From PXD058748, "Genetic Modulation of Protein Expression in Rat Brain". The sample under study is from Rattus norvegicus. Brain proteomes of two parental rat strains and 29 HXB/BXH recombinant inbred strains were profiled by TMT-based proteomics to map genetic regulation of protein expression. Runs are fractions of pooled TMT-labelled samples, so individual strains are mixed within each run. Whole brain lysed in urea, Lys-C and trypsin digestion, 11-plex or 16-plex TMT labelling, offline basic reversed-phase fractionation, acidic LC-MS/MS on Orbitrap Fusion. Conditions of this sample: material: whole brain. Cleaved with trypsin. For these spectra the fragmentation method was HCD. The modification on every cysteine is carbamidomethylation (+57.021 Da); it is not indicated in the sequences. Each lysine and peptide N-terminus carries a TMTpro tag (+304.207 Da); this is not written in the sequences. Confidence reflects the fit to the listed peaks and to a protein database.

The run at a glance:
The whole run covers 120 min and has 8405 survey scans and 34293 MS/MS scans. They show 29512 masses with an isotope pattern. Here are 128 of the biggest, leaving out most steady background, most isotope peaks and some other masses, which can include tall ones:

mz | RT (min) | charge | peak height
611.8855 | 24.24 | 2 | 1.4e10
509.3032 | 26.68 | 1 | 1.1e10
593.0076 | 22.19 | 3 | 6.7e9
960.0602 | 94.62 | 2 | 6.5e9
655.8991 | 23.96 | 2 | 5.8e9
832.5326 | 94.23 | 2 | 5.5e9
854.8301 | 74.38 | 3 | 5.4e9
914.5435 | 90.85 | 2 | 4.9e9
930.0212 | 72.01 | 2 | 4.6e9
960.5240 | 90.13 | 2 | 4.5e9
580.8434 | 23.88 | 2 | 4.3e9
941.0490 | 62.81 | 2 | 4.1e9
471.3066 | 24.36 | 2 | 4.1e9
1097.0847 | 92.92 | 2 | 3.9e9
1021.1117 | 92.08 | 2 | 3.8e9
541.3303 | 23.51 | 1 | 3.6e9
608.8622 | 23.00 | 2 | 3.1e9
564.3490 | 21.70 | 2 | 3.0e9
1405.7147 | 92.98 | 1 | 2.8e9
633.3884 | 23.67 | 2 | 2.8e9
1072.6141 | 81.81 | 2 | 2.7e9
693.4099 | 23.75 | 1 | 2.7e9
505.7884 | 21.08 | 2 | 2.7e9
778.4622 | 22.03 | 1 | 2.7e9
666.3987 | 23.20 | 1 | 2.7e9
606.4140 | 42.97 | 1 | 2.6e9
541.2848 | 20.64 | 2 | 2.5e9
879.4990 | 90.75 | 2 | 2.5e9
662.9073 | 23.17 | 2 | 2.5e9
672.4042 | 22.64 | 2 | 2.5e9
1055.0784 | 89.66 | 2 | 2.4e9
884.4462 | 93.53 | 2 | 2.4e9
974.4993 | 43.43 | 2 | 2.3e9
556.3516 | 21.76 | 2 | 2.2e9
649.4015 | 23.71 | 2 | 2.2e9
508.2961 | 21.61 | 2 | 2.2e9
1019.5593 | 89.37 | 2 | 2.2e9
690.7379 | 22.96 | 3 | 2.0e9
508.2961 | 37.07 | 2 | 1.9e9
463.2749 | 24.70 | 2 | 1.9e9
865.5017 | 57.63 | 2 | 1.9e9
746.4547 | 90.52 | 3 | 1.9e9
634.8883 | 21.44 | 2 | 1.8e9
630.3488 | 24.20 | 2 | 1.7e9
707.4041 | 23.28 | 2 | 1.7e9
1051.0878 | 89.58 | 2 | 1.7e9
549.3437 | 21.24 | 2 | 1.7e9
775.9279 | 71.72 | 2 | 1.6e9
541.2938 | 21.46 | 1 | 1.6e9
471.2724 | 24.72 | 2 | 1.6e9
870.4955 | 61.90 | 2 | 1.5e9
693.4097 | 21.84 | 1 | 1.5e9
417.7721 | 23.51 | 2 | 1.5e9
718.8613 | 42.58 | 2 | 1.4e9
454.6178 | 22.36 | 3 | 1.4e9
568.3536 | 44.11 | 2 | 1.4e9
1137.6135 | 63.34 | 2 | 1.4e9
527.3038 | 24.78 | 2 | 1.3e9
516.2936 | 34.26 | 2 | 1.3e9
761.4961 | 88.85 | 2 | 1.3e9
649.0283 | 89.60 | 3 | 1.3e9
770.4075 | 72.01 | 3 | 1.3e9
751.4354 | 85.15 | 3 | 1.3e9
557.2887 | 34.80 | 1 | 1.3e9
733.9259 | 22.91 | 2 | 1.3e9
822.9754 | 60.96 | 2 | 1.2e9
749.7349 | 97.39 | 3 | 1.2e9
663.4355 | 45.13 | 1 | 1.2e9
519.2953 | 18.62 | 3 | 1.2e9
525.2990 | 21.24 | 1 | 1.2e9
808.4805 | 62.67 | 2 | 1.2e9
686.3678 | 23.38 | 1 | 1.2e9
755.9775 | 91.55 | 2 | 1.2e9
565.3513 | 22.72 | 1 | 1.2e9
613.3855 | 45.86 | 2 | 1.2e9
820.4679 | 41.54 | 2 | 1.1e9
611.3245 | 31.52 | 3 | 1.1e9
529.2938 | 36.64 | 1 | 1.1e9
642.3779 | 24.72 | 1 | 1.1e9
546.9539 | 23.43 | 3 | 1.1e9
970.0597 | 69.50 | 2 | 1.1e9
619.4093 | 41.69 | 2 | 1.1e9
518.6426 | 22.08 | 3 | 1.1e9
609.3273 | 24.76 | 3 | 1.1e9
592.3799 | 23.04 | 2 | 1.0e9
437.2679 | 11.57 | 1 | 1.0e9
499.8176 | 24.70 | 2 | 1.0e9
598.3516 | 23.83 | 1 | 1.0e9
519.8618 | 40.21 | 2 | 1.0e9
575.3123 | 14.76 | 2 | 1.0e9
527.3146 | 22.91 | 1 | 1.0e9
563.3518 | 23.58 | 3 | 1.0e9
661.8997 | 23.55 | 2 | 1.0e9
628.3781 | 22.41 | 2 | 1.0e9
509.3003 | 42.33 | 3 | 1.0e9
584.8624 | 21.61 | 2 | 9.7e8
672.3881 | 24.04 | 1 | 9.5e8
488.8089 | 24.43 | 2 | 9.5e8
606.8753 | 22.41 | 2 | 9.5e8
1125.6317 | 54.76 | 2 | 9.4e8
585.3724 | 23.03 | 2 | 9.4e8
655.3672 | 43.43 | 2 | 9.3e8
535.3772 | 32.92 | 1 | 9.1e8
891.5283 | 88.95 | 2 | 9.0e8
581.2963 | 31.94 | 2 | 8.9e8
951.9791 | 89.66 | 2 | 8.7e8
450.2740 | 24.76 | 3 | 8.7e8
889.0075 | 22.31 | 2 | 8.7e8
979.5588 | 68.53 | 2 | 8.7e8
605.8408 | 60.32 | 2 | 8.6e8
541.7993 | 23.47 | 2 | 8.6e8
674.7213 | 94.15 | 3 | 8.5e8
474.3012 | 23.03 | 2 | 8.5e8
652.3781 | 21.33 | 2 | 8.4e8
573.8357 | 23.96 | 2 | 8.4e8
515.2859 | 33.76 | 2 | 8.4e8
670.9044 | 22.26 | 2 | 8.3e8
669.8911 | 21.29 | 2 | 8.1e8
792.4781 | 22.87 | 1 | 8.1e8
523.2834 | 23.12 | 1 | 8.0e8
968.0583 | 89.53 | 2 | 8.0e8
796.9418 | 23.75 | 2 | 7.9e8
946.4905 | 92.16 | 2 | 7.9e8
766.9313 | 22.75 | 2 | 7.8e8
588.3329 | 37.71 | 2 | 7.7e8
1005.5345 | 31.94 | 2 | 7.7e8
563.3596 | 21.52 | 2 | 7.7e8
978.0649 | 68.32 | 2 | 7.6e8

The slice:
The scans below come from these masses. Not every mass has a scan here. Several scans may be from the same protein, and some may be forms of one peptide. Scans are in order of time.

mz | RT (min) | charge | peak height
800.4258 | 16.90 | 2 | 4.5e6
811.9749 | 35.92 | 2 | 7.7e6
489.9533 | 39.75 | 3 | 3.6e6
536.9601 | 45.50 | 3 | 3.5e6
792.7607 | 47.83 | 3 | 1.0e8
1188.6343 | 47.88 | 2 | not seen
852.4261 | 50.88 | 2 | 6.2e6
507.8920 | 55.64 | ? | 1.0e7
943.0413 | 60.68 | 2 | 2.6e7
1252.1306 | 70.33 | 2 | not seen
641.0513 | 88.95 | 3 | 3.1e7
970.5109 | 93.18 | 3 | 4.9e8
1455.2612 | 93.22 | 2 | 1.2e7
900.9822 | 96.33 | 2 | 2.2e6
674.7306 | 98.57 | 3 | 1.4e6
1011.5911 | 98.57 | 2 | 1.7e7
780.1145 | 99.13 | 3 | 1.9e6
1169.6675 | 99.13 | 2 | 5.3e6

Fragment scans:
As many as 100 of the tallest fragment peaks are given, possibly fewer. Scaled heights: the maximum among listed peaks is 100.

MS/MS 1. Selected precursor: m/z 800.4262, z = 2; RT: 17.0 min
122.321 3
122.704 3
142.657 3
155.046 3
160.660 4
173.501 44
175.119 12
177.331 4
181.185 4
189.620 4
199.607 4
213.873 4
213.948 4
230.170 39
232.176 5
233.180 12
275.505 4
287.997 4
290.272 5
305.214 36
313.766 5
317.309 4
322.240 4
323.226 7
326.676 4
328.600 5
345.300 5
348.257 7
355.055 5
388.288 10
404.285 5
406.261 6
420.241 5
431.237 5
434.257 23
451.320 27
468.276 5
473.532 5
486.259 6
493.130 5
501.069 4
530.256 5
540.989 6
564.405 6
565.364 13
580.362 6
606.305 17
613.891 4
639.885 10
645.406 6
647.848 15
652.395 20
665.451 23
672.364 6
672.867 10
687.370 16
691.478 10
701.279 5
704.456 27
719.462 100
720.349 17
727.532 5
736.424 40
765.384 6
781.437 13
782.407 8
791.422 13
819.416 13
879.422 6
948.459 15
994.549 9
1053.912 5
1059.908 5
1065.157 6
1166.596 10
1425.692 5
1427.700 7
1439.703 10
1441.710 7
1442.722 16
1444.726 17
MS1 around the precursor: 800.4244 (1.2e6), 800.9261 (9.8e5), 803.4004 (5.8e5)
Ranking:
1. EGDNVESNK (99%)
Interpreted peaks: 305.214 = cleaved tag, 406.261 = a1, 434.257 = b1, 451.320 = y1, 565.364 = y2, 606.305 = b3, 652.395 = y3, 720.349 = b4, 781.437 = y4, 791.422 = prec-H2O++, 819.416 = b5, 948.459 = b6, 994.549 = y6, 1166.596 = y8

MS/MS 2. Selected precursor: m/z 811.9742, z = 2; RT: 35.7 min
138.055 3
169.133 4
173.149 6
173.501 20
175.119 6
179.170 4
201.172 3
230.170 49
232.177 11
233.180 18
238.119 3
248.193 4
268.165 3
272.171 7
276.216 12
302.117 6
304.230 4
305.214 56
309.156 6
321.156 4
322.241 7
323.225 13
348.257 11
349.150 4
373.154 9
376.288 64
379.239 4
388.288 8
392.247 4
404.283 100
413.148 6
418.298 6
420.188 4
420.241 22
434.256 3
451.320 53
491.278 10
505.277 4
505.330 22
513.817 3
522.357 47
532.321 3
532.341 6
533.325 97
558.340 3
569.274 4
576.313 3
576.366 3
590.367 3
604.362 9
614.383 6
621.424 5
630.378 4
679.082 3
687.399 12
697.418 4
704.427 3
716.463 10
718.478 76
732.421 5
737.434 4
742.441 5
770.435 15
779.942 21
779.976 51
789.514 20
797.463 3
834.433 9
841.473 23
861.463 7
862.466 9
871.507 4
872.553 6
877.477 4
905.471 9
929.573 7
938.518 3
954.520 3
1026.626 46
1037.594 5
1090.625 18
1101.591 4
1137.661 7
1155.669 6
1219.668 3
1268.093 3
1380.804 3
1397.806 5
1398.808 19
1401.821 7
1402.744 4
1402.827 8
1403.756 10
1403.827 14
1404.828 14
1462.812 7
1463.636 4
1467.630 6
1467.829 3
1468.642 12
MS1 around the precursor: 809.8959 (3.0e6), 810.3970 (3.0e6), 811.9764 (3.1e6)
Ranking:
1. VEPGM(ox)APVAK (99%)
Interpreted peaks: 268.165 = internal APV, 302.117 = internal PGM(ox), 305.214 = cleaved tag, 373.154 = internal PGM(ox)A, 376.288 = a1, 404.283 = b1, 451.320 = y1, 505.330 = a2, 522.357 = y2, 533.325 = b2, 569.274 = internal PGM(ox)APV, 621.424 = y3, 630.378 = b3, 687.399 = b4, 718.478 = y4, 770.435 = b5-CH4SO, 779.976 = prec-CH4SO++, 789.514 = y5, 834.433 = b5, 841.473 = b6-CH4SO, 872.553 = y6-CH4SO, 877.477 = a6, 905.471 = b6, 929.573 = y7-CH4SO, 1026.626 = y8-CH4SO, 1037.594 = b8-CH4SO, 1090.625 = y8, 1101.591 = b8, 1155.669 = y9-CH4SO, 1219.668 = y9

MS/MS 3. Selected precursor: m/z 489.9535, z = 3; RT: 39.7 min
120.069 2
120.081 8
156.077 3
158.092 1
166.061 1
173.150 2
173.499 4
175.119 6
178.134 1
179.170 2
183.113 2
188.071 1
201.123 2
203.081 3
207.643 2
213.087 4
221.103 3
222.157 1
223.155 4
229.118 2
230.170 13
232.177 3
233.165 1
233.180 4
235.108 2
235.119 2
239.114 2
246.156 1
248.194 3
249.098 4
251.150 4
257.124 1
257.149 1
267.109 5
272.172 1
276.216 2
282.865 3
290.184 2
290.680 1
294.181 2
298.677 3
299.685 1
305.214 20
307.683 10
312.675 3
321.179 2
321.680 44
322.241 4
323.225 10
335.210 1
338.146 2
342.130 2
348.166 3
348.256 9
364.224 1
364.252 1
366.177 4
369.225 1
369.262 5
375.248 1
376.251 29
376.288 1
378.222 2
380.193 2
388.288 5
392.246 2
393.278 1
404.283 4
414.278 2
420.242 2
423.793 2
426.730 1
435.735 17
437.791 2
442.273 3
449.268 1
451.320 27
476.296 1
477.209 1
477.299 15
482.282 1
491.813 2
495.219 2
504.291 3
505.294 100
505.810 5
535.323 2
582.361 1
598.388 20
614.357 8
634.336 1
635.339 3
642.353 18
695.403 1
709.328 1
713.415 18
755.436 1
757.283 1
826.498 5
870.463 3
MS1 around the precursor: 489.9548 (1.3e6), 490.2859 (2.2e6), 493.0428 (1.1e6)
Ranking:
1. AEHLDFK (99%)
Interpreted peaks: 120.081 = immonium F, 201.123 = internal LD-CO, 223.155 = internal HL-CO, 229.118 = internal LD, 239.114 = internal EH-CO, 249.098 = internal EH-H2O, 251.150 = internal HL, 267.109 = internal EH, 305.214 = cleaved tag, 312.675 = b3-H2O++, 321.680 = b3++, 348.256 = a1, 366.177 = internal HLD, 376.251 = b1, 378.222 = b4++, 380.193 = internal EHL, 426.730 = b5-H2O++, 435.735 = b5++, 451.320 = y1, 477.299 = a2, 482.282 = y5++, 495.219 = internal EHLD, 505.294 = b2, 598.388 = y2, 614.357 = a3, 642.353 = b3, 695.403 = y3-H2O, 713.415 = y3, 755.436 = b4, 826.498 = y4, 870.463 = b5

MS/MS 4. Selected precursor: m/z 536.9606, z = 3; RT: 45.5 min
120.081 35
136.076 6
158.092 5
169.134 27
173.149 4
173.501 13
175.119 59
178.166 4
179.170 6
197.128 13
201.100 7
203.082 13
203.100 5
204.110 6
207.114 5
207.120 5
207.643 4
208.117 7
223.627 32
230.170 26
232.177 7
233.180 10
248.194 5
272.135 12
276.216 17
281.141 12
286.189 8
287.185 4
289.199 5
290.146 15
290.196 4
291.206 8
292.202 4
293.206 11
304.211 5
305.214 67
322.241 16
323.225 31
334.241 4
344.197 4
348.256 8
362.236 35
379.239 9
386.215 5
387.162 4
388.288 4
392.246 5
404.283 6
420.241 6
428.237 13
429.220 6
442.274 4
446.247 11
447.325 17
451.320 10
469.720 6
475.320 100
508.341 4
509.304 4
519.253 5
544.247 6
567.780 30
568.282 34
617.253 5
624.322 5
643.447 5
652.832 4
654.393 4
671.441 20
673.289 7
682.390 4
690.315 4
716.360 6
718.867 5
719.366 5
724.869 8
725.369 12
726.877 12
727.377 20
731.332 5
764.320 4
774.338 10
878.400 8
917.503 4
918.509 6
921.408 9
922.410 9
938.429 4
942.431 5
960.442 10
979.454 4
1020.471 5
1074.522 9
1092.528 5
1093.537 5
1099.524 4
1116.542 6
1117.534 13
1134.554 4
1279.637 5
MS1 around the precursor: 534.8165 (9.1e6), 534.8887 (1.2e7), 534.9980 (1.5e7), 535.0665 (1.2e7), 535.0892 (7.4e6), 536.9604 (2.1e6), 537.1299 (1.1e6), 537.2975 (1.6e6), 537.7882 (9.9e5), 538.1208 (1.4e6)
Ranking:
1. GIPVFTEDRDR (99%)
Interpreted peaks: 120.081 = immonium F, 158.092 = y1-NH3, 169.134 = internal PV-CO, 175.119 = y1, 197.128 = internal PV, 223.627 = y3++, 272.135 = y2-H2O, 281.141 = y4++, 290.146 = y2, 305.214 = cleaved tag, 334.241 = a1, 344.197 = internal PVF, 362.236 = b1, 387.162 = internal DRD, 428.237 = y3-H2O, 429.220 = y3-NH3, 446.247 = y3, 447.325 = a2, 469.720 = y7++, 475.320 = b2, 519.253 = y8++, 544.247 = y4-NH3, 567.780 = y9++, 568.282 = y9++ 13C, 624.322 = y10++, 643.447 = a4, 671.441 = b4, 673.289 = y5-NH3, 690.315 = y5, 774.338 = y6-NH3, 921.408 = y7-NH3, 922.410 = y7-NH3 13C, 938.429 = y7, 1020.471 = y8-NH3, 1116.542 = y9-H2O, 1117.534 = y9-NH3, 1134.554 = y9

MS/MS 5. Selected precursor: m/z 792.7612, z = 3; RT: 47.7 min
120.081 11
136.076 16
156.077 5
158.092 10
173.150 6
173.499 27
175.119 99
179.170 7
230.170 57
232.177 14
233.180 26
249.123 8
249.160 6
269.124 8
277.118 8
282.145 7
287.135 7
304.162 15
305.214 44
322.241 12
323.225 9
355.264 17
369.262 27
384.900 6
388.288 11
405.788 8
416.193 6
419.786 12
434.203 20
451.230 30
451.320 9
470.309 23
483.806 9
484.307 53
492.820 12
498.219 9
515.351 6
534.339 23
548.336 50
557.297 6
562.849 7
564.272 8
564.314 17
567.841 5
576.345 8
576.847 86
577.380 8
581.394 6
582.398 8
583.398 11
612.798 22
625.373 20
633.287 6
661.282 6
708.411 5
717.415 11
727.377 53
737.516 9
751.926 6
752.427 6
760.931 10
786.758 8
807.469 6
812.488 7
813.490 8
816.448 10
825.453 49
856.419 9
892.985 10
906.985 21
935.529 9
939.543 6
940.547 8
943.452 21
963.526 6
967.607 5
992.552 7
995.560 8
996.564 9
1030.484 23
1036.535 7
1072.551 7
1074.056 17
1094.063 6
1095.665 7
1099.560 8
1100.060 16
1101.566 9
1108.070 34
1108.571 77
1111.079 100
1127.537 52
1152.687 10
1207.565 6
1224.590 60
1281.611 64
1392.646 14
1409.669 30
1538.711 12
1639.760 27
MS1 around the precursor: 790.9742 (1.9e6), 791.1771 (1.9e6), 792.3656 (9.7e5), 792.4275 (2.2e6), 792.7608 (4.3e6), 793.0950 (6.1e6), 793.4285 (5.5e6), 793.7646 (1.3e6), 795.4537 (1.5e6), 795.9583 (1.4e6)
Ranking:
1. KTEQGPPSSEYIFER (99%)
Interpreted peaks: 120.081 = immonium F, 136.076 = immonium Y, 158.092 = y1-NH3, 175.119 = y1, 249.123 = internal FE-CO, 277.118 = internal FE, 282.145 = internal PPS, 287.135 = y2-NH3, 304.162 = y2, 305.214 = cleaved tag, 369.262 = b1++, 419.786 = b2++, 434.203 = y3-NH3, 451.230 = y3, 484.307 = b3++, 498.219 = internal PPSSE, 548.336 = b4++, 564.272 = y9++, 564.314 = y4, 567.841 = b5-H2O++, 576.847 = b5++, 612.798 = y10++, 625.373 = b6++, 661.282 = internal PPSSEY, 708.411 = b8-H2O++, 717.415 = b8++, 727.377 = y5, 737.516 = b1, 751.926 = b9-H2O++, 752.427 = b9-H2O++ 13C, 760.931 = b9++, 786.758 = prec-H2O+++, 816.448 = b10-H2O++, 825.453 = b10++, 856.419 = y6, 906.985 = b11++, 943.452 = y7, 963.526 = b12++, 967.607 = b3, 1030.484 = y8, 1095.665 = b4, 1127.537 = y9, 1152.687 = b5, 1207.565 = y10-NH3, 1224.590 = y10, 1281.611 = y11, 1392.646 = y12-NH3, 1409.669 = y12, 1538.711 = y13, 1639.760 = y14

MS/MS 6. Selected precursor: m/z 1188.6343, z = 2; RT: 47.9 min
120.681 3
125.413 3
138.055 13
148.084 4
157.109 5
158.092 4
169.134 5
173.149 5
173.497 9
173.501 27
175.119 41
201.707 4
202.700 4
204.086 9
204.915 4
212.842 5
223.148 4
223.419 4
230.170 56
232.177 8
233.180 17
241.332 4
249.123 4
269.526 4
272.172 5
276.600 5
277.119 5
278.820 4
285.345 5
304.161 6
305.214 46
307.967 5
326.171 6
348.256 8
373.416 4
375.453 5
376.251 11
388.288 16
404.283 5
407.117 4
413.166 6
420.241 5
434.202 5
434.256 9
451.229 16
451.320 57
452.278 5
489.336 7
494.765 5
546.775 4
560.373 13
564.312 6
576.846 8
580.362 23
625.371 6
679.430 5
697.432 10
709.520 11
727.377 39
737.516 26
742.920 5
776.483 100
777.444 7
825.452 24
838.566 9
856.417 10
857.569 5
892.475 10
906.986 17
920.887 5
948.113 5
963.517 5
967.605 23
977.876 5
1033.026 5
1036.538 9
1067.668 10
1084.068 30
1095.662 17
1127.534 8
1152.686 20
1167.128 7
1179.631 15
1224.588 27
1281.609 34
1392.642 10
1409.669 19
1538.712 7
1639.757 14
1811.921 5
Same neutral mass as scan 5, in a different charge state and at about the same time. The peaks in common include that scan's y5, y6, y9, y10, y11, y12, y13 and y14.
Ranking:
1. KTEQGPPSSEYIFER (99%)
Interpreted peaks: 157.109 = y1-H2O, 158.092 = y1-NH3, 175.119 = y1, 304.161 = y2, 305.214 = cleaved tag, 434.202 = y3-NH3, 451.229 = y3, 564.312 = y4, 709.520 = a1, 727.377 = y5, 737.516 = b1, 825.452 = b10++, 838.566 = b2, 856.417 = y6, 906.986 = b11++, 963.517 = b12++, 967.605 = b3, 1067.668 = a4, 1095.662 = b4, 1127.534 = y9, 1152.686 = b5, 1179.631 = prec-H2O++, 1224.588 = y10, 1281.609 = y11, 1392.642 = y12-NH3, 1409.669 = y12, 1538.712 = y13, 1639.757 = y14

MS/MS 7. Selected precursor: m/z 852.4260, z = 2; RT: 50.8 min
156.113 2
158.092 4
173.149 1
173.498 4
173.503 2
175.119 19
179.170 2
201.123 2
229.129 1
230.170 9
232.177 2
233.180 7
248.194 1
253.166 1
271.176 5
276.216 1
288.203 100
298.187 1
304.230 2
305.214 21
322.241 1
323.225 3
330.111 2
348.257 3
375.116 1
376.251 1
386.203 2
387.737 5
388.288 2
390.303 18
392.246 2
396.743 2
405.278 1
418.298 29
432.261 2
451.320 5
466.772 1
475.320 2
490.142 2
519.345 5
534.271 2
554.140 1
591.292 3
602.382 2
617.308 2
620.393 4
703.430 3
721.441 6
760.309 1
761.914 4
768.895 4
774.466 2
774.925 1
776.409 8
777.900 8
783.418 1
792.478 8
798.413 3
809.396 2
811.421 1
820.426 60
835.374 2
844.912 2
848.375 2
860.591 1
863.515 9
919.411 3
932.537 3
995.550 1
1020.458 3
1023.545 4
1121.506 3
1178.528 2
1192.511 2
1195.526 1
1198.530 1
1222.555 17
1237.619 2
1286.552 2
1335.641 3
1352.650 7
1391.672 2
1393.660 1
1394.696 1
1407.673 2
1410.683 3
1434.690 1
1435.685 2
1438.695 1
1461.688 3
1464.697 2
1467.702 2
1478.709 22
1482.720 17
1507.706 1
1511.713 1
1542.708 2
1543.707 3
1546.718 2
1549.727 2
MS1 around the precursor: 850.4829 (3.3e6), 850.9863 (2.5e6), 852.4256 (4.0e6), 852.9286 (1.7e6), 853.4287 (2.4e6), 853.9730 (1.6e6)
Ranking:
1. ITTTAACM(ox)MDLR (95%)
Interpreted peaks: 158.092 = y1-NH3, 175.119 = y1, 271.176 = y2-NH3, 288.203 = y2, 305.214 = cleaved tag, 386.203 = y3-NH3, 390.303 = a1, 418.298 = b1, 519.345 = b2, 534.271 = y4, 554.140 = internal CM(ox)MD, 602.382 = b3-H2O, 617.308 = y5-CH4SO, 620.393 = b3, 703.430 = b4-H2O, 721.441 = b4, 774.466 = b5-H2O, 792.478 = b5, 820.426 = prec-CH4SO++, 848.375 = y7-CH4SO, 863.515 = b6, 919.411 = y8-CH4SO, 995.550 = a7, 1020.458 = y9-CH4SO, 1023.545 = b7, 1121.506 = y10-CH4SO, 1222.555 = y11-CH4SO, 1237.619 = b9-CH4SO, 1286.552 = y11, 1352.650 = b10-CH4SO, 1511.713 = b11-H2O

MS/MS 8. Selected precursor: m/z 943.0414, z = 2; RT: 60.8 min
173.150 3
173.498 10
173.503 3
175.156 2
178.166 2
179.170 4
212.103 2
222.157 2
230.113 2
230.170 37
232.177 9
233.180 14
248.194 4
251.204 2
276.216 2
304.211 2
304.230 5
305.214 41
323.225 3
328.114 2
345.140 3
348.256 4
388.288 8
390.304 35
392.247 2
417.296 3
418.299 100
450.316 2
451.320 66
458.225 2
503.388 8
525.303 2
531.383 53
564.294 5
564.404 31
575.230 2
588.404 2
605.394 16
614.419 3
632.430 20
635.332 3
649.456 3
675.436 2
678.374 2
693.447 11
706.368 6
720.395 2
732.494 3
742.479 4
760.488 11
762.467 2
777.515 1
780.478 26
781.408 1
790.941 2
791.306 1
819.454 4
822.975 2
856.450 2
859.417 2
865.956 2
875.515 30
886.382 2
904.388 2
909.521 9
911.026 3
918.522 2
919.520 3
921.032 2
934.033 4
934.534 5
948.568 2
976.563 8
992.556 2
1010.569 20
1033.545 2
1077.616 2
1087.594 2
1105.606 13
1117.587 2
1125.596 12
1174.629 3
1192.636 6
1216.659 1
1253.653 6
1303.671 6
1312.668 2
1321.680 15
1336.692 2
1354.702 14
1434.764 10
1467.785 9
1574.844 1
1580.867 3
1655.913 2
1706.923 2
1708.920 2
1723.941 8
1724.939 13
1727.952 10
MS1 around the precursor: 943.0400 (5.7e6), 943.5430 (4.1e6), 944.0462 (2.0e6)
Ranking:
1. LITQDTESELK (99%)
Interpreted peaks: 212.103 = internal TQ-H2O, 230.113 = internal TQ, 305.214 = cleaved tag, 345.140 = internal TQD, 390.304 = a1, 418.299 = b1, 451.320 = y1, 458.225 = internal ITQD, 503.388 = a2, 531.383 = b2, 564.404 = y2, 614.419 = b3-H2O, 632.430 = b3, 675.436 = y3-H2O, 693.447 = y3, 732.494 = a4, 742.479 = b4-H2O, 760.488 = b4, 762.467 = y4-H2O, 780.478 = y4, 875.515 = b5, 909.521 = y5, 934.033 = prec-H2O++, 934.534 = prec-NH3++, 948.568 = a6, 976.563 = b6, 992.556 = y6-H2O, 1010.569 = y6, 1077.616 = a7, 1087.594 = b7-H2O, 1105.606 = b7, 1125.596 = y7, 1174.629 = b8-H2O, 1192.636 = b8, 1253.653 = y8, 1303.671 = b9-H2O, 1321.680 = b9, 1336.692 = y9-H2O, 1354.702 = y9, 1434.764 = b10, 1467.785 = y10

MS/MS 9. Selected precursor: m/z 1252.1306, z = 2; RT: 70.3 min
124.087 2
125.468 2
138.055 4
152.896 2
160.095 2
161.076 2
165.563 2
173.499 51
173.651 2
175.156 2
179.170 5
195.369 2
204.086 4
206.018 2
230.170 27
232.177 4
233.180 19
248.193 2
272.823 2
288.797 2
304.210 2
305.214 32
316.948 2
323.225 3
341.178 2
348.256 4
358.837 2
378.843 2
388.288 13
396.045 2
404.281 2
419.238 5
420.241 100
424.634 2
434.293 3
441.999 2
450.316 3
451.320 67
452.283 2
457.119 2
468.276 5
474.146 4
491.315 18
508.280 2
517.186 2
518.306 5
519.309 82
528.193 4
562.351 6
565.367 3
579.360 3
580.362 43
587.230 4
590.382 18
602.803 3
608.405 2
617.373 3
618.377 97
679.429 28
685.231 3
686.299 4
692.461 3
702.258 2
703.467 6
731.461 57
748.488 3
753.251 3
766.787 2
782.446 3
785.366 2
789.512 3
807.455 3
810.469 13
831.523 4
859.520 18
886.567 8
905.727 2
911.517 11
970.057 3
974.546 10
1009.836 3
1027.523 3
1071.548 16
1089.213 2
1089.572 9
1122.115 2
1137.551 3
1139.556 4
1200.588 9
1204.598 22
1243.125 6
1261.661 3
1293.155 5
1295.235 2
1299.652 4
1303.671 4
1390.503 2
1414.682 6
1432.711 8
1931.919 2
Ranking:
1. DVVIQDDDVECTMVEK (99%)
Interpreted peaks: 305.214 = cleaved tag, 420.241 = b1, 434.293 = y1-NH3, 451.320 = y1, 474.146 = internal QDDD, 491.315 = a2, 519.309 = b2, 562.351 = y2-H2O, 580.362 = y2, 590.382 = a3, 618.377 = b3, 679.429 = y3, 703.467 = a4, 731.461 = b4, 810.469 = y4, 831.523 = a5, 859.520 = b5, 911.517 = y5, 974.546 = b6, 1071.548 = y6, 1089.572 = b7, 1200.588 = y7, 1204.598 = b8, 1243.125 = prec-H2O++, 1299.652 = y8, 1303.671 = b9, 1414.682 = y9, 1432.711 = b10

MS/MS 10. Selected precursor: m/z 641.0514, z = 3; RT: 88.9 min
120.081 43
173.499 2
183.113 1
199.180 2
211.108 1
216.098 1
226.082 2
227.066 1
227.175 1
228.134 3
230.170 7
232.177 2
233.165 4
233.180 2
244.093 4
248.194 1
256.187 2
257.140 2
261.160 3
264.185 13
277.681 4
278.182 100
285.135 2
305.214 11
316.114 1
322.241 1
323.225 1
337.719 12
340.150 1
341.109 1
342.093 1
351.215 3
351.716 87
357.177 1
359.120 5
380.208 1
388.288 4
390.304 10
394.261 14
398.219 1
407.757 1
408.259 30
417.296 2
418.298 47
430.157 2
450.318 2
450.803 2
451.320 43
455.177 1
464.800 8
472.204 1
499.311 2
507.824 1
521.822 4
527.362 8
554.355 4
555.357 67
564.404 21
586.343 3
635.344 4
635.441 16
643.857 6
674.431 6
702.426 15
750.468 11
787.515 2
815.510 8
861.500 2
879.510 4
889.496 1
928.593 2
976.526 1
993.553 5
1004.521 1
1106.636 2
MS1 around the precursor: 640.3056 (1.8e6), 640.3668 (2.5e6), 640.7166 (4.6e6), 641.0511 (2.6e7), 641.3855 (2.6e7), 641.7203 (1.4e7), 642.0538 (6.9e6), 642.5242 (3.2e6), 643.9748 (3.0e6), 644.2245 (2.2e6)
Ranking:
1. IHFLLNEDALK (99%)
Interpreted peaks: 120.081 = immonium F, 199.180 = internal LL-CO, 216.098 = internal NE-CO, 226.082 = internal NE-H2O, 227.175 = internal LL, 228.134 = internal LN, 233.165 = internal FL-CO, 244.093 = internal NE, 257.140 = internal HF-CO, 261.160 = internal FL, 278.182 = b2++, 285.135 = internal HF, 305.214 = cleaved tag, 316.114 = internal EDA, 341.109 = internal NED-H2O, 351.716 = b3++, 357.177 = internal LNE, 359.120 = internal NED, 390.304 = a1, 398.219 = internal HFL, 408.259 = b4++, 418.298 = b1, 430.157 = internal NEDA, 451.320 = y1, 464.800 = b5++, 472.204 = internal LNED, 521.822 = b6++, 527.362 = a2, 555.357 = b2, 564.404 = y2, 586.343 = b7++, 635.344 = b8-NH3++, 635.441 = y3, 643.857 = b8++, 674.431 = a3, 702.426 = b3, 750.468 = y4, 787.515 = a4, 815.510 = b4, 861.500 = y5-H2O, 879.510 = y5, 928.593 = b5, 976.526 = y6-NH3, 993.553 = y6, 1106.636 = y7

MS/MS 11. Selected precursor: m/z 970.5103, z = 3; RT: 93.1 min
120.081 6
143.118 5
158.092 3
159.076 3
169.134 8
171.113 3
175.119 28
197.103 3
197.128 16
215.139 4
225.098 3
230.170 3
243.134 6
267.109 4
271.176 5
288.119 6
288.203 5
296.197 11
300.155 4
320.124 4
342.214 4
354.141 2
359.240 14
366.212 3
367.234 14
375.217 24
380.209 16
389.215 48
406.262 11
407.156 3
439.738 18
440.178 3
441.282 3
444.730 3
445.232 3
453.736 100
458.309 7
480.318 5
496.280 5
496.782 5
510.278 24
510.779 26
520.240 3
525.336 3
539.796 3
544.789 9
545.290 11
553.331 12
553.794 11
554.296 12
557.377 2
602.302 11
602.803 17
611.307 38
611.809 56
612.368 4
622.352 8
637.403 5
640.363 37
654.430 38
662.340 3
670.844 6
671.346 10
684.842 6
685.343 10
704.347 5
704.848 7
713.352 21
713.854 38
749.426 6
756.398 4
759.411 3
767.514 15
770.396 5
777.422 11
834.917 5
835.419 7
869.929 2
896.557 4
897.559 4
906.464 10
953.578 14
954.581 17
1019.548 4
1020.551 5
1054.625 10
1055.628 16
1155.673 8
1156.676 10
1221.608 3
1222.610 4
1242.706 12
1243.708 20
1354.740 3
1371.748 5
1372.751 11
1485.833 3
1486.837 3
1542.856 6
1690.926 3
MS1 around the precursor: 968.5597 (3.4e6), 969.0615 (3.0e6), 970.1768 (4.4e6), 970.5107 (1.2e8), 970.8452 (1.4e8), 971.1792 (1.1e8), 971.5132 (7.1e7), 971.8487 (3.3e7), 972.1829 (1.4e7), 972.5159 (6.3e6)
Ranking:
1. TFSHELSDFGLESTTGEIPVVAIR (99%)
Interpreted peaks: 120.081 = immonium F, 143.118 = internal GL-CO, 158.092 = y1-NH3, 159.076 = internal TG, 169.134 = internal PV-CO, 171.113 = internal GL, 175.119 = y1, 197.103 = internal SH-CO, 197.128 = internal PV, 215.139 = internal EL-CO, 225.098 = internal SH, 243.134 = internal EL, 267.109 = internal HE, 271.176 = y2-NH3, 288.119 = internal TGE, 288.203 = y2, 296.197 = internal PVV, 300.155 = internal GLE, 320.124 = internal DFG, 342.214 = y3-NH3, 354.141 = internal SHE, 359.240 = y3, 367.234 = internal PVVA, 380.209 = b4-H2O++, 389.215 = b4++, 406.262 = b1, 407.156 = internal SDFG, 441.282 = y4-NH3, 444.730 = b5-H2O++, 445.232 = b5-H2O++ 13C, 453.736 = b5++, 458.309 = y4, 480.318 = internal PVVAI, 510.278 = b6++, 510.779 = b6++ 13C, 525.336 = a2, 544.789 = b7-H2O++, 545.290 = b7-H2O++ 13C, 553.331 = b2, 553.794 = b7++, 554.296 = b7++ 13C, 557.377 = y5, 602.302 = b8-H2O++, 611.307 = b8++, 611.809 = b8++ 13C, 612.368 = a3, 622.352 = b3-H2O, 637.403 = y6-NH3, 640.363 = b3, 654.430 = y6, 684.842 = b9++, 704.347 = b10-H2O++, 704.848 = b10-H2O++ 13C, 713.352 = b10++, 749.426 = a4, 759.411 = b4-H2O, 767.514 = y7, 777.422 = b4, 896.557 = y8, 897.559 = y8 13C, 906.464 = b5, 953.578 = y9, 954.581 = y9 13C, 1019.548 = b6, 1020.551 = b6 13C, 1054.625 = y10, 1155.673 = y11, 1156.676 = y11 13C, 1221.608 = b8, 1222.610 = b8 13C, 1242.706 = y12, 1371.748 = y13

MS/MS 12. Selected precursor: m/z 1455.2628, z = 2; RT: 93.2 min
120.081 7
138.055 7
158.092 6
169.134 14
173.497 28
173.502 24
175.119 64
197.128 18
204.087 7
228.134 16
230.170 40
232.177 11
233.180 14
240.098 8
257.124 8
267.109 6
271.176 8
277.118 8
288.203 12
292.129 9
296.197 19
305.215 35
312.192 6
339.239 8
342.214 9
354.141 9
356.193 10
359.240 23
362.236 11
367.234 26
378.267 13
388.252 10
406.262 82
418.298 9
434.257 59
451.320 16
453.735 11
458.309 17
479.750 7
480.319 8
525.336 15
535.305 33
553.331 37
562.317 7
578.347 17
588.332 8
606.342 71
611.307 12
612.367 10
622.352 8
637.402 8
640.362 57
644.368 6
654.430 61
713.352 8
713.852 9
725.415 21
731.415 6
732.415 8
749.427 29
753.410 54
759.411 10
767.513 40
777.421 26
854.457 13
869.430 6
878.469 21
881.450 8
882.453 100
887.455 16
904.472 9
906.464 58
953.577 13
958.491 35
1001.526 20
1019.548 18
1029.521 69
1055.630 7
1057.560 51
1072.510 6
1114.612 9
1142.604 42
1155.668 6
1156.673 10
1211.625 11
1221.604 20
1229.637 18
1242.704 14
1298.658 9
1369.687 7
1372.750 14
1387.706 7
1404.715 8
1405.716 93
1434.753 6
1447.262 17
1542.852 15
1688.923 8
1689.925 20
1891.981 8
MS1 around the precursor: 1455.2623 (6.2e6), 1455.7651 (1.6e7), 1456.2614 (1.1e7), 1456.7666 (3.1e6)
Same neutral mass as scan 11, in a different charge state and at about the same time. Shared peaks include scan 11's y2, y3, y4, y6, y7, y9, y11 and y12.
Ranking:
1. TFSHELSDFGLESTTGEIPVVAIR (99%)
Interpreted peaks: 120.081 = immonium F, 158.092 = y1-NH3, 175.119 = y1, 271.176 = y2-NH3, 288.203 = y2, 296.197 = internal PVV, 305.215 = cleaved tag, 342.214 = y3-NH3, 354.141 = internal SHE, 359.240 = y3, 367.234 = internal PVVA, 378.267 = a1, 406.262 = b1, 458.309 = y4, 480.319 = internal PVVAI, 525.336 = a2, 553.331 = b2, 612.367 = a3, 622.352 = b3-H2O, 637.402 = y6-NH3, 640.362 = b3, 654.430 = y6, 749.427 = a4, 759.411 = b4-H2O, 767.513 = y7, 777.421 = b4, 878.469 = a5, 906.464 = b5, 953.577 = y9, 1019.548 = b6, 1155.668 = y11, 1221.604 = b8, 1242.704 = y12, 1688.923 = y16

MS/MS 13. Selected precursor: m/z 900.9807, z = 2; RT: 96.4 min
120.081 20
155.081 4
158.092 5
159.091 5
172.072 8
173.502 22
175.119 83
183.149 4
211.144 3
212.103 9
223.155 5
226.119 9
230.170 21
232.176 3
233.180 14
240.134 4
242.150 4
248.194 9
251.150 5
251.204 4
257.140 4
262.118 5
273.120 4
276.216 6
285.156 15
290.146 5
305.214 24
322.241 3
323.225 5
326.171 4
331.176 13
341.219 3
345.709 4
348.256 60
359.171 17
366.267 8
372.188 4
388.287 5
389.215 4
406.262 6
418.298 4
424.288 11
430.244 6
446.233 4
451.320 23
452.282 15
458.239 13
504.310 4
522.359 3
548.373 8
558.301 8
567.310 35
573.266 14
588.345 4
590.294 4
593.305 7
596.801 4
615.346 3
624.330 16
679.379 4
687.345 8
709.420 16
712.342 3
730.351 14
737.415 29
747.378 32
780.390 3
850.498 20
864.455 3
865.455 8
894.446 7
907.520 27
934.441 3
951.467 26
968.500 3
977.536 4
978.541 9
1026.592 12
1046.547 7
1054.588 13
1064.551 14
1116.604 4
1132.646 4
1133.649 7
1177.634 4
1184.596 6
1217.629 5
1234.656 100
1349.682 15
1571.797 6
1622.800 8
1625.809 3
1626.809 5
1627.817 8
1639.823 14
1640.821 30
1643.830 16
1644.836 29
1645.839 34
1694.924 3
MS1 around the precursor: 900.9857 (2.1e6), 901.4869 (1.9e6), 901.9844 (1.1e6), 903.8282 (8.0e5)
Ranking:
1. FDGLLGFPGGFVDR (99%)
Interpreted peaks: 120.081 = immonium F, 155.081 = internal PG, 158.092 = y1-NH3, 175.119 = y1, 212.103 = internal PGG, 262.118 = internal GGF, 273.120 = y2-NH3, 290.146 = y2, 305.214 = cleaved tag, 341.219 = internal GLLG, 359.171 = internal GFPG, 372.188 = y3-NH3, 389.215 = y3, 424.288 = a1, 452.282 = b1, 458.239 = internal PGGFV, 567.310 = b2, 573.266 = internal PGGFVD, 593.305 = y5, 624.330 = b3, 709.420 = a4, 730.351 = y7-NH3, 737.415 = b4, 747.378 = y7, 850.498 = b5, 894.446 = y8, 907.520 = b6, 934.441 = y9-NH3, 951.467 = y9, 1026.592 = a7, 1046.547 = y10-H2O, 1054.588 = b7, 1064.551 = y10, 1177.634 = y11, 1217.629 = y12-NH3, 1234.656 = y12, 1349.682 = y13

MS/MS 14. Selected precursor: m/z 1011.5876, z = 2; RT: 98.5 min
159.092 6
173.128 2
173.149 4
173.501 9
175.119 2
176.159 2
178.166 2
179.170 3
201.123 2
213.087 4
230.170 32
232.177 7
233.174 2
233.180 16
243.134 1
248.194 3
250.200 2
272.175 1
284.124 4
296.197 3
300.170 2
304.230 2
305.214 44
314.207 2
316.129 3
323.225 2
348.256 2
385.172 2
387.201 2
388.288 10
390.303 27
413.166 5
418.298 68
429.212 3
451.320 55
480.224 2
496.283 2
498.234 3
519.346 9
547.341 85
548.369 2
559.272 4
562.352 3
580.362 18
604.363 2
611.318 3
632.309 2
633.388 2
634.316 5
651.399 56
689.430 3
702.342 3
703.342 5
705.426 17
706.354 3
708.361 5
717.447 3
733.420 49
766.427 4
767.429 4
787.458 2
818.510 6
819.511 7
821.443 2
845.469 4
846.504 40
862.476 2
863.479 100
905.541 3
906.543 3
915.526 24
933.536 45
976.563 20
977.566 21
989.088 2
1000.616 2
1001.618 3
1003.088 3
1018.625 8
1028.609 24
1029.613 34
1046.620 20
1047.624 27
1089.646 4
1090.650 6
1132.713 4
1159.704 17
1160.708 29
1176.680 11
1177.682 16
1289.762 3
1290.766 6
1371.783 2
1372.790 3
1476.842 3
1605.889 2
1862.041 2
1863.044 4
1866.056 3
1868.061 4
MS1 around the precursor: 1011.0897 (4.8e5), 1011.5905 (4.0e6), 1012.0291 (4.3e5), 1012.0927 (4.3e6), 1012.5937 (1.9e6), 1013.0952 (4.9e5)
Ranking:
1. LEWLSLLPDAEK (99%)
Interpreted peaks: 159.092 = immonium W, 173.128 = internal LS-CO, 201.123 = internal LS, 213.087 = internal PD, 272.175 = internal WL-CO, 284.124 = internal PDA, 296.197 = internal LSL-H2O, 300.170 = internal WL, 305.214 = cleaved tag, 314.207 = internal LSL, 316.129 = internal EW, 387.201 = internal WLS, 390.303 = a1, 413.166 = internal PDAE, 418.298 = b1, 429.212 = internal EWL, 451.320 = y1, 519.346 = a2, 547.341 = b2, 562.352 = y2-H2O, 580.362 = y2, 633.388 = y3-H2O, 651.399 = y3, 705.426 = a3, 733.420 = b3, 766.427 = y4, 818.510 = a4, 845.469 = y5-H2O, 846.504 = b4, 863.479 = y5, 905.541 = a5, 906.543 = a5 13C, 915.526 = b5-H2O, 933.536 = b5, 976.563 = y6, 977.566 = y6 13C, 1018.625 = a6, 1028.609 = b6-H2O, 1046.620 = b6, 1089.646 = y7, 1159.704 = b7, 1176.680 = y8, 1177.682 = y8 13C, 1289.762 = y9, 1371.783 = b9, 1372.790 = b9 13C

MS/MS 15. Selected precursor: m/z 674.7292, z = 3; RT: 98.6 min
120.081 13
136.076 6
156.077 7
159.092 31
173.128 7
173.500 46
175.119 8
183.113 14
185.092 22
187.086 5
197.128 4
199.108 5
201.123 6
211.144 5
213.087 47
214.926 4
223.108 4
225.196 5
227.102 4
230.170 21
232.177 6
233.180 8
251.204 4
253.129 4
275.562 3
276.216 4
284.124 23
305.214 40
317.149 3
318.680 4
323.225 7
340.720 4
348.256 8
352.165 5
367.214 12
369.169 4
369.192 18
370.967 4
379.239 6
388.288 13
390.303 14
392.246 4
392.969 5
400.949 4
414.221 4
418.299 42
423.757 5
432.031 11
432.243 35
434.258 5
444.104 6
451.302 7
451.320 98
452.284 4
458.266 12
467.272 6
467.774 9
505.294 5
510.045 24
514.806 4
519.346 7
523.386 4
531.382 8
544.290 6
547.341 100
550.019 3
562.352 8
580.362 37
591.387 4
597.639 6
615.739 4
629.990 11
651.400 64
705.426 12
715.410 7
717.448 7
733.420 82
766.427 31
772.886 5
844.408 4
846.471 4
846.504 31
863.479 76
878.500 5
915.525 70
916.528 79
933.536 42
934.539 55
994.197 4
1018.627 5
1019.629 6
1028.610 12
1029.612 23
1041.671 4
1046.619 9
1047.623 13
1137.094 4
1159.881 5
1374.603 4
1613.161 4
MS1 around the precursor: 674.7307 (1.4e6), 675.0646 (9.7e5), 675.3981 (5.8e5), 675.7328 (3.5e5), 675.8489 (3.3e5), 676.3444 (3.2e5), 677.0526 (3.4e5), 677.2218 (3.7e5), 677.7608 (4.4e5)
Same neutral mass as scan 14, at another charge and at about the same time. Recurring here: scan 14's b4, b5, b6, y1, y2, y3, y4 and y5.
Ranking:
1. LEWLSLLPDAEK (99%)
Interpreted peaks: 159.092 = immonium W, 173.128 = internal LS-CO, 183.113 = internal LS-H2O, 185.092 = internal PD-CO, 201.123 = internal LS, 211.144 = internal LP, 213.087 = internal PD, 284.124 = internal PDA, 305.214 = cleaved tag, 390.303 = a1, 418.299 = b1, 432.243 = y5++, 451.320 = y1, 519.346 = a2, 547.341 = b2, 562.352 = y2-H2O, 580.362 = y2, 651.400 = y3, 705.426 = a3, 715.410 = b3-H2O, 733.420 = b3, 766.427 = y4, 846.504 = b4, 863.479 = y5, 915.525 = b5-H2O, 916.528 = b5-H2O 13C, 933.536 = b5, 1018.627 = a6, 1019.629 = a6 13C, 1028.610 = b6-H2O, 1046.619 = b6

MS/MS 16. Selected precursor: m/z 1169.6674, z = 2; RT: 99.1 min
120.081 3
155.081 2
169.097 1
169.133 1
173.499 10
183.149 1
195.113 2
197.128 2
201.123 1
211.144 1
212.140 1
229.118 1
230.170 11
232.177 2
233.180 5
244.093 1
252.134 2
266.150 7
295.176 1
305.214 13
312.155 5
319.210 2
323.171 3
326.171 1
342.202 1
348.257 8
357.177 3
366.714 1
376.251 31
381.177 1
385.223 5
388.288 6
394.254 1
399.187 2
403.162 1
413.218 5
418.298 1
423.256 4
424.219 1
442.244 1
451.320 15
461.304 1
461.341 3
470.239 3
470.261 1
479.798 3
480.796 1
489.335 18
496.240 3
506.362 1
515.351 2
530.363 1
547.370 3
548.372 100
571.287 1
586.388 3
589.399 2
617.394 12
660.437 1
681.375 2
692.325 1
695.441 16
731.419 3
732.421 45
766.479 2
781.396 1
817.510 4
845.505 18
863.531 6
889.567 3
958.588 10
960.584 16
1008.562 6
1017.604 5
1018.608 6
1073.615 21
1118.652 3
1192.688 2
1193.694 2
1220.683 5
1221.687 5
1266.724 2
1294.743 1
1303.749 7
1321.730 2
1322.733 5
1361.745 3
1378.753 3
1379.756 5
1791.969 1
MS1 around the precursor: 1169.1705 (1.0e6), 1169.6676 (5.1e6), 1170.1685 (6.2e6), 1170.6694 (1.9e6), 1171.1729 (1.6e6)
Ranking:
1. ALQDILDFTGPPAFPK (99%)
Interpreted peaks: 120.081 = immonium F, 155.081 = internal GP, 169.097 = internal PA, 195.113 = internal PP, 201.123 = internal DI-CO, 229.118 = internal DI, 244.093 = internal QD, 252.134 = internal GPP, 266.150 = internal PPA, 305.214 = cleaved tag, 323.171 = internal GPPA, 342.202 = internal DIL, 348.257 = a1, 357.177 = internal LQD, 376.251 = b1, 413.218 = internal PPAF, 451.320 = y1, 461.341 = a2, 470.261 = internal LQDI, 489.335 = b2, 530.363 = y2-H2O, 548.372 = y2, 589.399 = a3, 617.394 = b3, 695.441 = y3, 732.421 = b4, 766.479 = y4, 817.510 = a5, 845.505 = b5, 863.531 = y5, 958.588 = b6, 960.584 = y6, 1017.604 = y7, 1018.608 = y7 13C, 1073.615 = b7, 1118.652 = y8, 1192.688 = a8, 1193.694 = a8 13C, 1220.683 = b8, 1221.687 = b8 13C, 1321.730 = b9, 1378.753 = b10, 1379.756 = b10 13C

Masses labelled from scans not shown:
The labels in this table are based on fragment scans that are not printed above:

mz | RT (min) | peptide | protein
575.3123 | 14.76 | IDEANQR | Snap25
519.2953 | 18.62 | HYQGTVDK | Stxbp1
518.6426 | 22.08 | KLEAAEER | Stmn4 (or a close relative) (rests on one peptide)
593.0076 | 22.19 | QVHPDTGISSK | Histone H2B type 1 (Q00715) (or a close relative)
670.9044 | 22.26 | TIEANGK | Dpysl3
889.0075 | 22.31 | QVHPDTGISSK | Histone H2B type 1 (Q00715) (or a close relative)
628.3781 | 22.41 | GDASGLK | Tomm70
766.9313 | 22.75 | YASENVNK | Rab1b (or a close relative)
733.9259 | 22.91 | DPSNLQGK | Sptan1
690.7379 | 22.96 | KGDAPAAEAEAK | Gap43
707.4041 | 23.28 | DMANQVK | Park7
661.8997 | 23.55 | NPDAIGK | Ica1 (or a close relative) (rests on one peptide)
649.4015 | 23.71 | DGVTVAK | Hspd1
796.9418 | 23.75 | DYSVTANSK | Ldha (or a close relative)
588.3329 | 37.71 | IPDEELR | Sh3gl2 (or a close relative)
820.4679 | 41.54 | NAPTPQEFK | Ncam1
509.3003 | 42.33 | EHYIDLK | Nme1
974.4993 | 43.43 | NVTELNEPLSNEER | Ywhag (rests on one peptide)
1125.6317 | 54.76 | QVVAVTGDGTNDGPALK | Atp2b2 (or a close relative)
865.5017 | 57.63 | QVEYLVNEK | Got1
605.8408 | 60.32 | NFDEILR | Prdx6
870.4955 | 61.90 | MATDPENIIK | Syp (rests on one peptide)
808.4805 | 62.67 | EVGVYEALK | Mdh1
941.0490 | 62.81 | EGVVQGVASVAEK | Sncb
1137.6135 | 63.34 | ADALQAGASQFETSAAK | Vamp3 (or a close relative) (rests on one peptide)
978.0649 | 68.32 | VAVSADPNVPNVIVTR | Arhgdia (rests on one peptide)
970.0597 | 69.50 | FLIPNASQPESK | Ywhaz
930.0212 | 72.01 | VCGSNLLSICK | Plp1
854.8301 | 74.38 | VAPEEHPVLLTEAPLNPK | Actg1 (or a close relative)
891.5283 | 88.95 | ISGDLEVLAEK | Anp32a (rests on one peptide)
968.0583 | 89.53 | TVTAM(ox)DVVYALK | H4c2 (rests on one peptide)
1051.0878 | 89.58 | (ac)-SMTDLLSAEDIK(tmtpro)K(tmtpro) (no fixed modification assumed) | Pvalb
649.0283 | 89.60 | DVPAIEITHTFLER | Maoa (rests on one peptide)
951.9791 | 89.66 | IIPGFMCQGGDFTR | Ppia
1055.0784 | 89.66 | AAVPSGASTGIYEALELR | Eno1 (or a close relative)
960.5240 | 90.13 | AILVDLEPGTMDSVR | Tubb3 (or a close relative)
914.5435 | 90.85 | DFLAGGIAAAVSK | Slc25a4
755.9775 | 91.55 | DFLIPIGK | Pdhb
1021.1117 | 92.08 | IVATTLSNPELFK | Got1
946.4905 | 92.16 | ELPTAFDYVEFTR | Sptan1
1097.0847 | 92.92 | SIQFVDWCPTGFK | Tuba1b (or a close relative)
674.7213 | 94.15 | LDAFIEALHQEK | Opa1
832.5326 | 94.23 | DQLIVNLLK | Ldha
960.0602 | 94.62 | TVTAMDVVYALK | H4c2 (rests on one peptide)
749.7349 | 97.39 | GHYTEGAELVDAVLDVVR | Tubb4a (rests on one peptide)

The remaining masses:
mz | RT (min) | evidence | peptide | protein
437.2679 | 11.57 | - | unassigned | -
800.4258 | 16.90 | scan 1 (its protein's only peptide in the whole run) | EGDNVESNK | Rasa2 (rests on one peptide)
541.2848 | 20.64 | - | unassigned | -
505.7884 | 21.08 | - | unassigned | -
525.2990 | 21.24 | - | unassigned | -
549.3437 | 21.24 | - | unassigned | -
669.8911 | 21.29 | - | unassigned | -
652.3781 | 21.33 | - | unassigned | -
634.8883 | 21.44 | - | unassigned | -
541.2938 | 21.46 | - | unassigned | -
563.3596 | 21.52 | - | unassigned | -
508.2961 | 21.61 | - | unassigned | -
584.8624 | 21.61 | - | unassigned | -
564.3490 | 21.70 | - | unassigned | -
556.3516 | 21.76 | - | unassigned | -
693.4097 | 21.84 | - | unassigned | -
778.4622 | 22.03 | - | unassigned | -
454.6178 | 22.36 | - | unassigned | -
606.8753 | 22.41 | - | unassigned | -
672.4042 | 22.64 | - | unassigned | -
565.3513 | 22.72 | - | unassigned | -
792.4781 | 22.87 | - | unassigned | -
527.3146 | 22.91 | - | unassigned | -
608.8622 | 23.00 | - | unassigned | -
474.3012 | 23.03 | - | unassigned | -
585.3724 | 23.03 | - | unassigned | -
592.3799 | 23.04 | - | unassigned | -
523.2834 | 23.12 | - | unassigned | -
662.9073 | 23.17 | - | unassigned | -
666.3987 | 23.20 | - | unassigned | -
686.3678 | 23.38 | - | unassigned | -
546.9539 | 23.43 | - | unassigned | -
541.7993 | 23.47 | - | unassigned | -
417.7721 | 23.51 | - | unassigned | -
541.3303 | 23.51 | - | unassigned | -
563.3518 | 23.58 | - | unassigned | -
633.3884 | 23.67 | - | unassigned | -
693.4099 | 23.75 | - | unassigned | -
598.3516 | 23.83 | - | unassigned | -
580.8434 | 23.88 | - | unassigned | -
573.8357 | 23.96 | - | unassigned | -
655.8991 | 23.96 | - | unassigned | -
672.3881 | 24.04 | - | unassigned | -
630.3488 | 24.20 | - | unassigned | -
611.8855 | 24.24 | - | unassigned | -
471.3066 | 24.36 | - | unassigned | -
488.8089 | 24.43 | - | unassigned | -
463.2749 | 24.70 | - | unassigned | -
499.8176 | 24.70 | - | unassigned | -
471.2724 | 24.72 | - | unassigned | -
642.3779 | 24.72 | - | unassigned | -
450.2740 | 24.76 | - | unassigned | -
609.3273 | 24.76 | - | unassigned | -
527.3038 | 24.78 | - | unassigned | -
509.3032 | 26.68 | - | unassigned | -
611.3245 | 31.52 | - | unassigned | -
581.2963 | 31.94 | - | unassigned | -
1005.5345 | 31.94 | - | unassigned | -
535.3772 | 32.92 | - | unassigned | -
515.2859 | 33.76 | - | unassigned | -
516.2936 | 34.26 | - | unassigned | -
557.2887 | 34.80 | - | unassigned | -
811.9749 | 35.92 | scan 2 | VEPGM(ox)APVAK | A1m
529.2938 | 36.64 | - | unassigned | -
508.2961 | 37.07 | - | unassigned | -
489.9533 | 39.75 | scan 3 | AEHLDFK | Ranbp2
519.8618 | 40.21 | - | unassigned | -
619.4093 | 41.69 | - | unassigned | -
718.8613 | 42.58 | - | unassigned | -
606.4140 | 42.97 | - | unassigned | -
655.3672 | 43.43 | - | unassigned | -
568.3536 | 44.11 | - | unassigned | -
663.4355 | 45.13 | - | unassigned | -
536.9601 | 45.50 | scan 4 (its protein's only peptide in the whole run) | GIPVFTEDRDR | Plxna4 (rests on one peptide)
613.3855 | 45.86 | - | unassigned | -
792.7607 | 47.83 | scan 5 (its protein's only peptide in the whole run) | KTEQGPPSSEYIFER | Oat (rests on one peptide)
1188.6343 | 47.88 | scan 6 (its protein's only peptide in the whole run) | KTEQGPPSSEYIFER | Oat (rests on one peptide)
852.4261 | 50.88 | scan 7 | ITTTAACM(ox)MDLR | Gabrb3 (or a close relative)
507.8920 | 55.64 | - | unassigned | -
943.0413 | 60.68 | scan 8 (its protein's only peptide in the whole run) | LITQDTESELK | Stat5a (or a close relative) (rests on one peptide)
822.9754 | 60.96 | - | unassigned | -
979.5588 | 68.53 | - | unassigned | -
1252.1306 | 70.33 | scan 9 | DVVIQDDDVECTMVEK | Prkca (or a close relative)
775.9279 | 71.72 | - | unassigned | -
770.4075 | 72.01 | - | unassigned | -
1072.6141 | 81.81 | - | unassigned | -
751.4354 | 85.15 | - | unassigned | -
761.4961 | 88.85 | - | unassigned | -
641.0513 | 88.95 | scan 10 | IHFLLNEDALK | A1m
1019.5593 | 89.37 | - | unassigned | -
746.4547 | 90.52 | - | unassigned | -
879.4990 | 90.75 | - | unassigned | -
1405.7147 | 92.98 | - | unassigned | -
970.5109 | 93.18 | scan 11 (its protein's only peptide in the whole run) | TFSHELSDFGLESTTGEIPVVAIR | Pdia3 (rests on one peptide)
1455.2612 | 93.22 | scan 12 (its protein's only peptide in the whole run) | TFSHELSDFGLESTTGEIPVVAIR | Pdia3 (rests on one peptide)
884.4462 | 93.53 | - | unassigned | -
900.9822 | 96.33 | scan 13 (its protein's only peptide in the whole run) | FDGLLGFPGGFVDR | Nudt16l1 (rests on one peptide)
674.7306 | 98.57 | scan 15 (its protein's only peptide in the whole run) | LEWLSLLPDAEK | Esyt1 (rests on one peptide)
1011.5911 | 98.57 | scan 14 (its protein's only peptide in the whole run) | LEWLSLLPDAEK | Esyt1 (rests on one peptide)
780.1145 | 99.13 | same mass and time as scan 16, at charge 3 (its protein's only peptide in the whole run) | ALQDILDFTGPPAFPK | Map7d2 (rests on one peptide)
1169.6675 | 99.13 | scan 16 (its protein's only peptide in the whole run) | ALQDILDFTGPPAFPK | Map7d2 (rests on one peptide)

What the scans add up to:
- Scans 2 and 10: 2 peptides of Alpha-1-macroglobulin (A1m, Q63041). These scans cover residues 477-487 and 529-538 of its 1500 residues.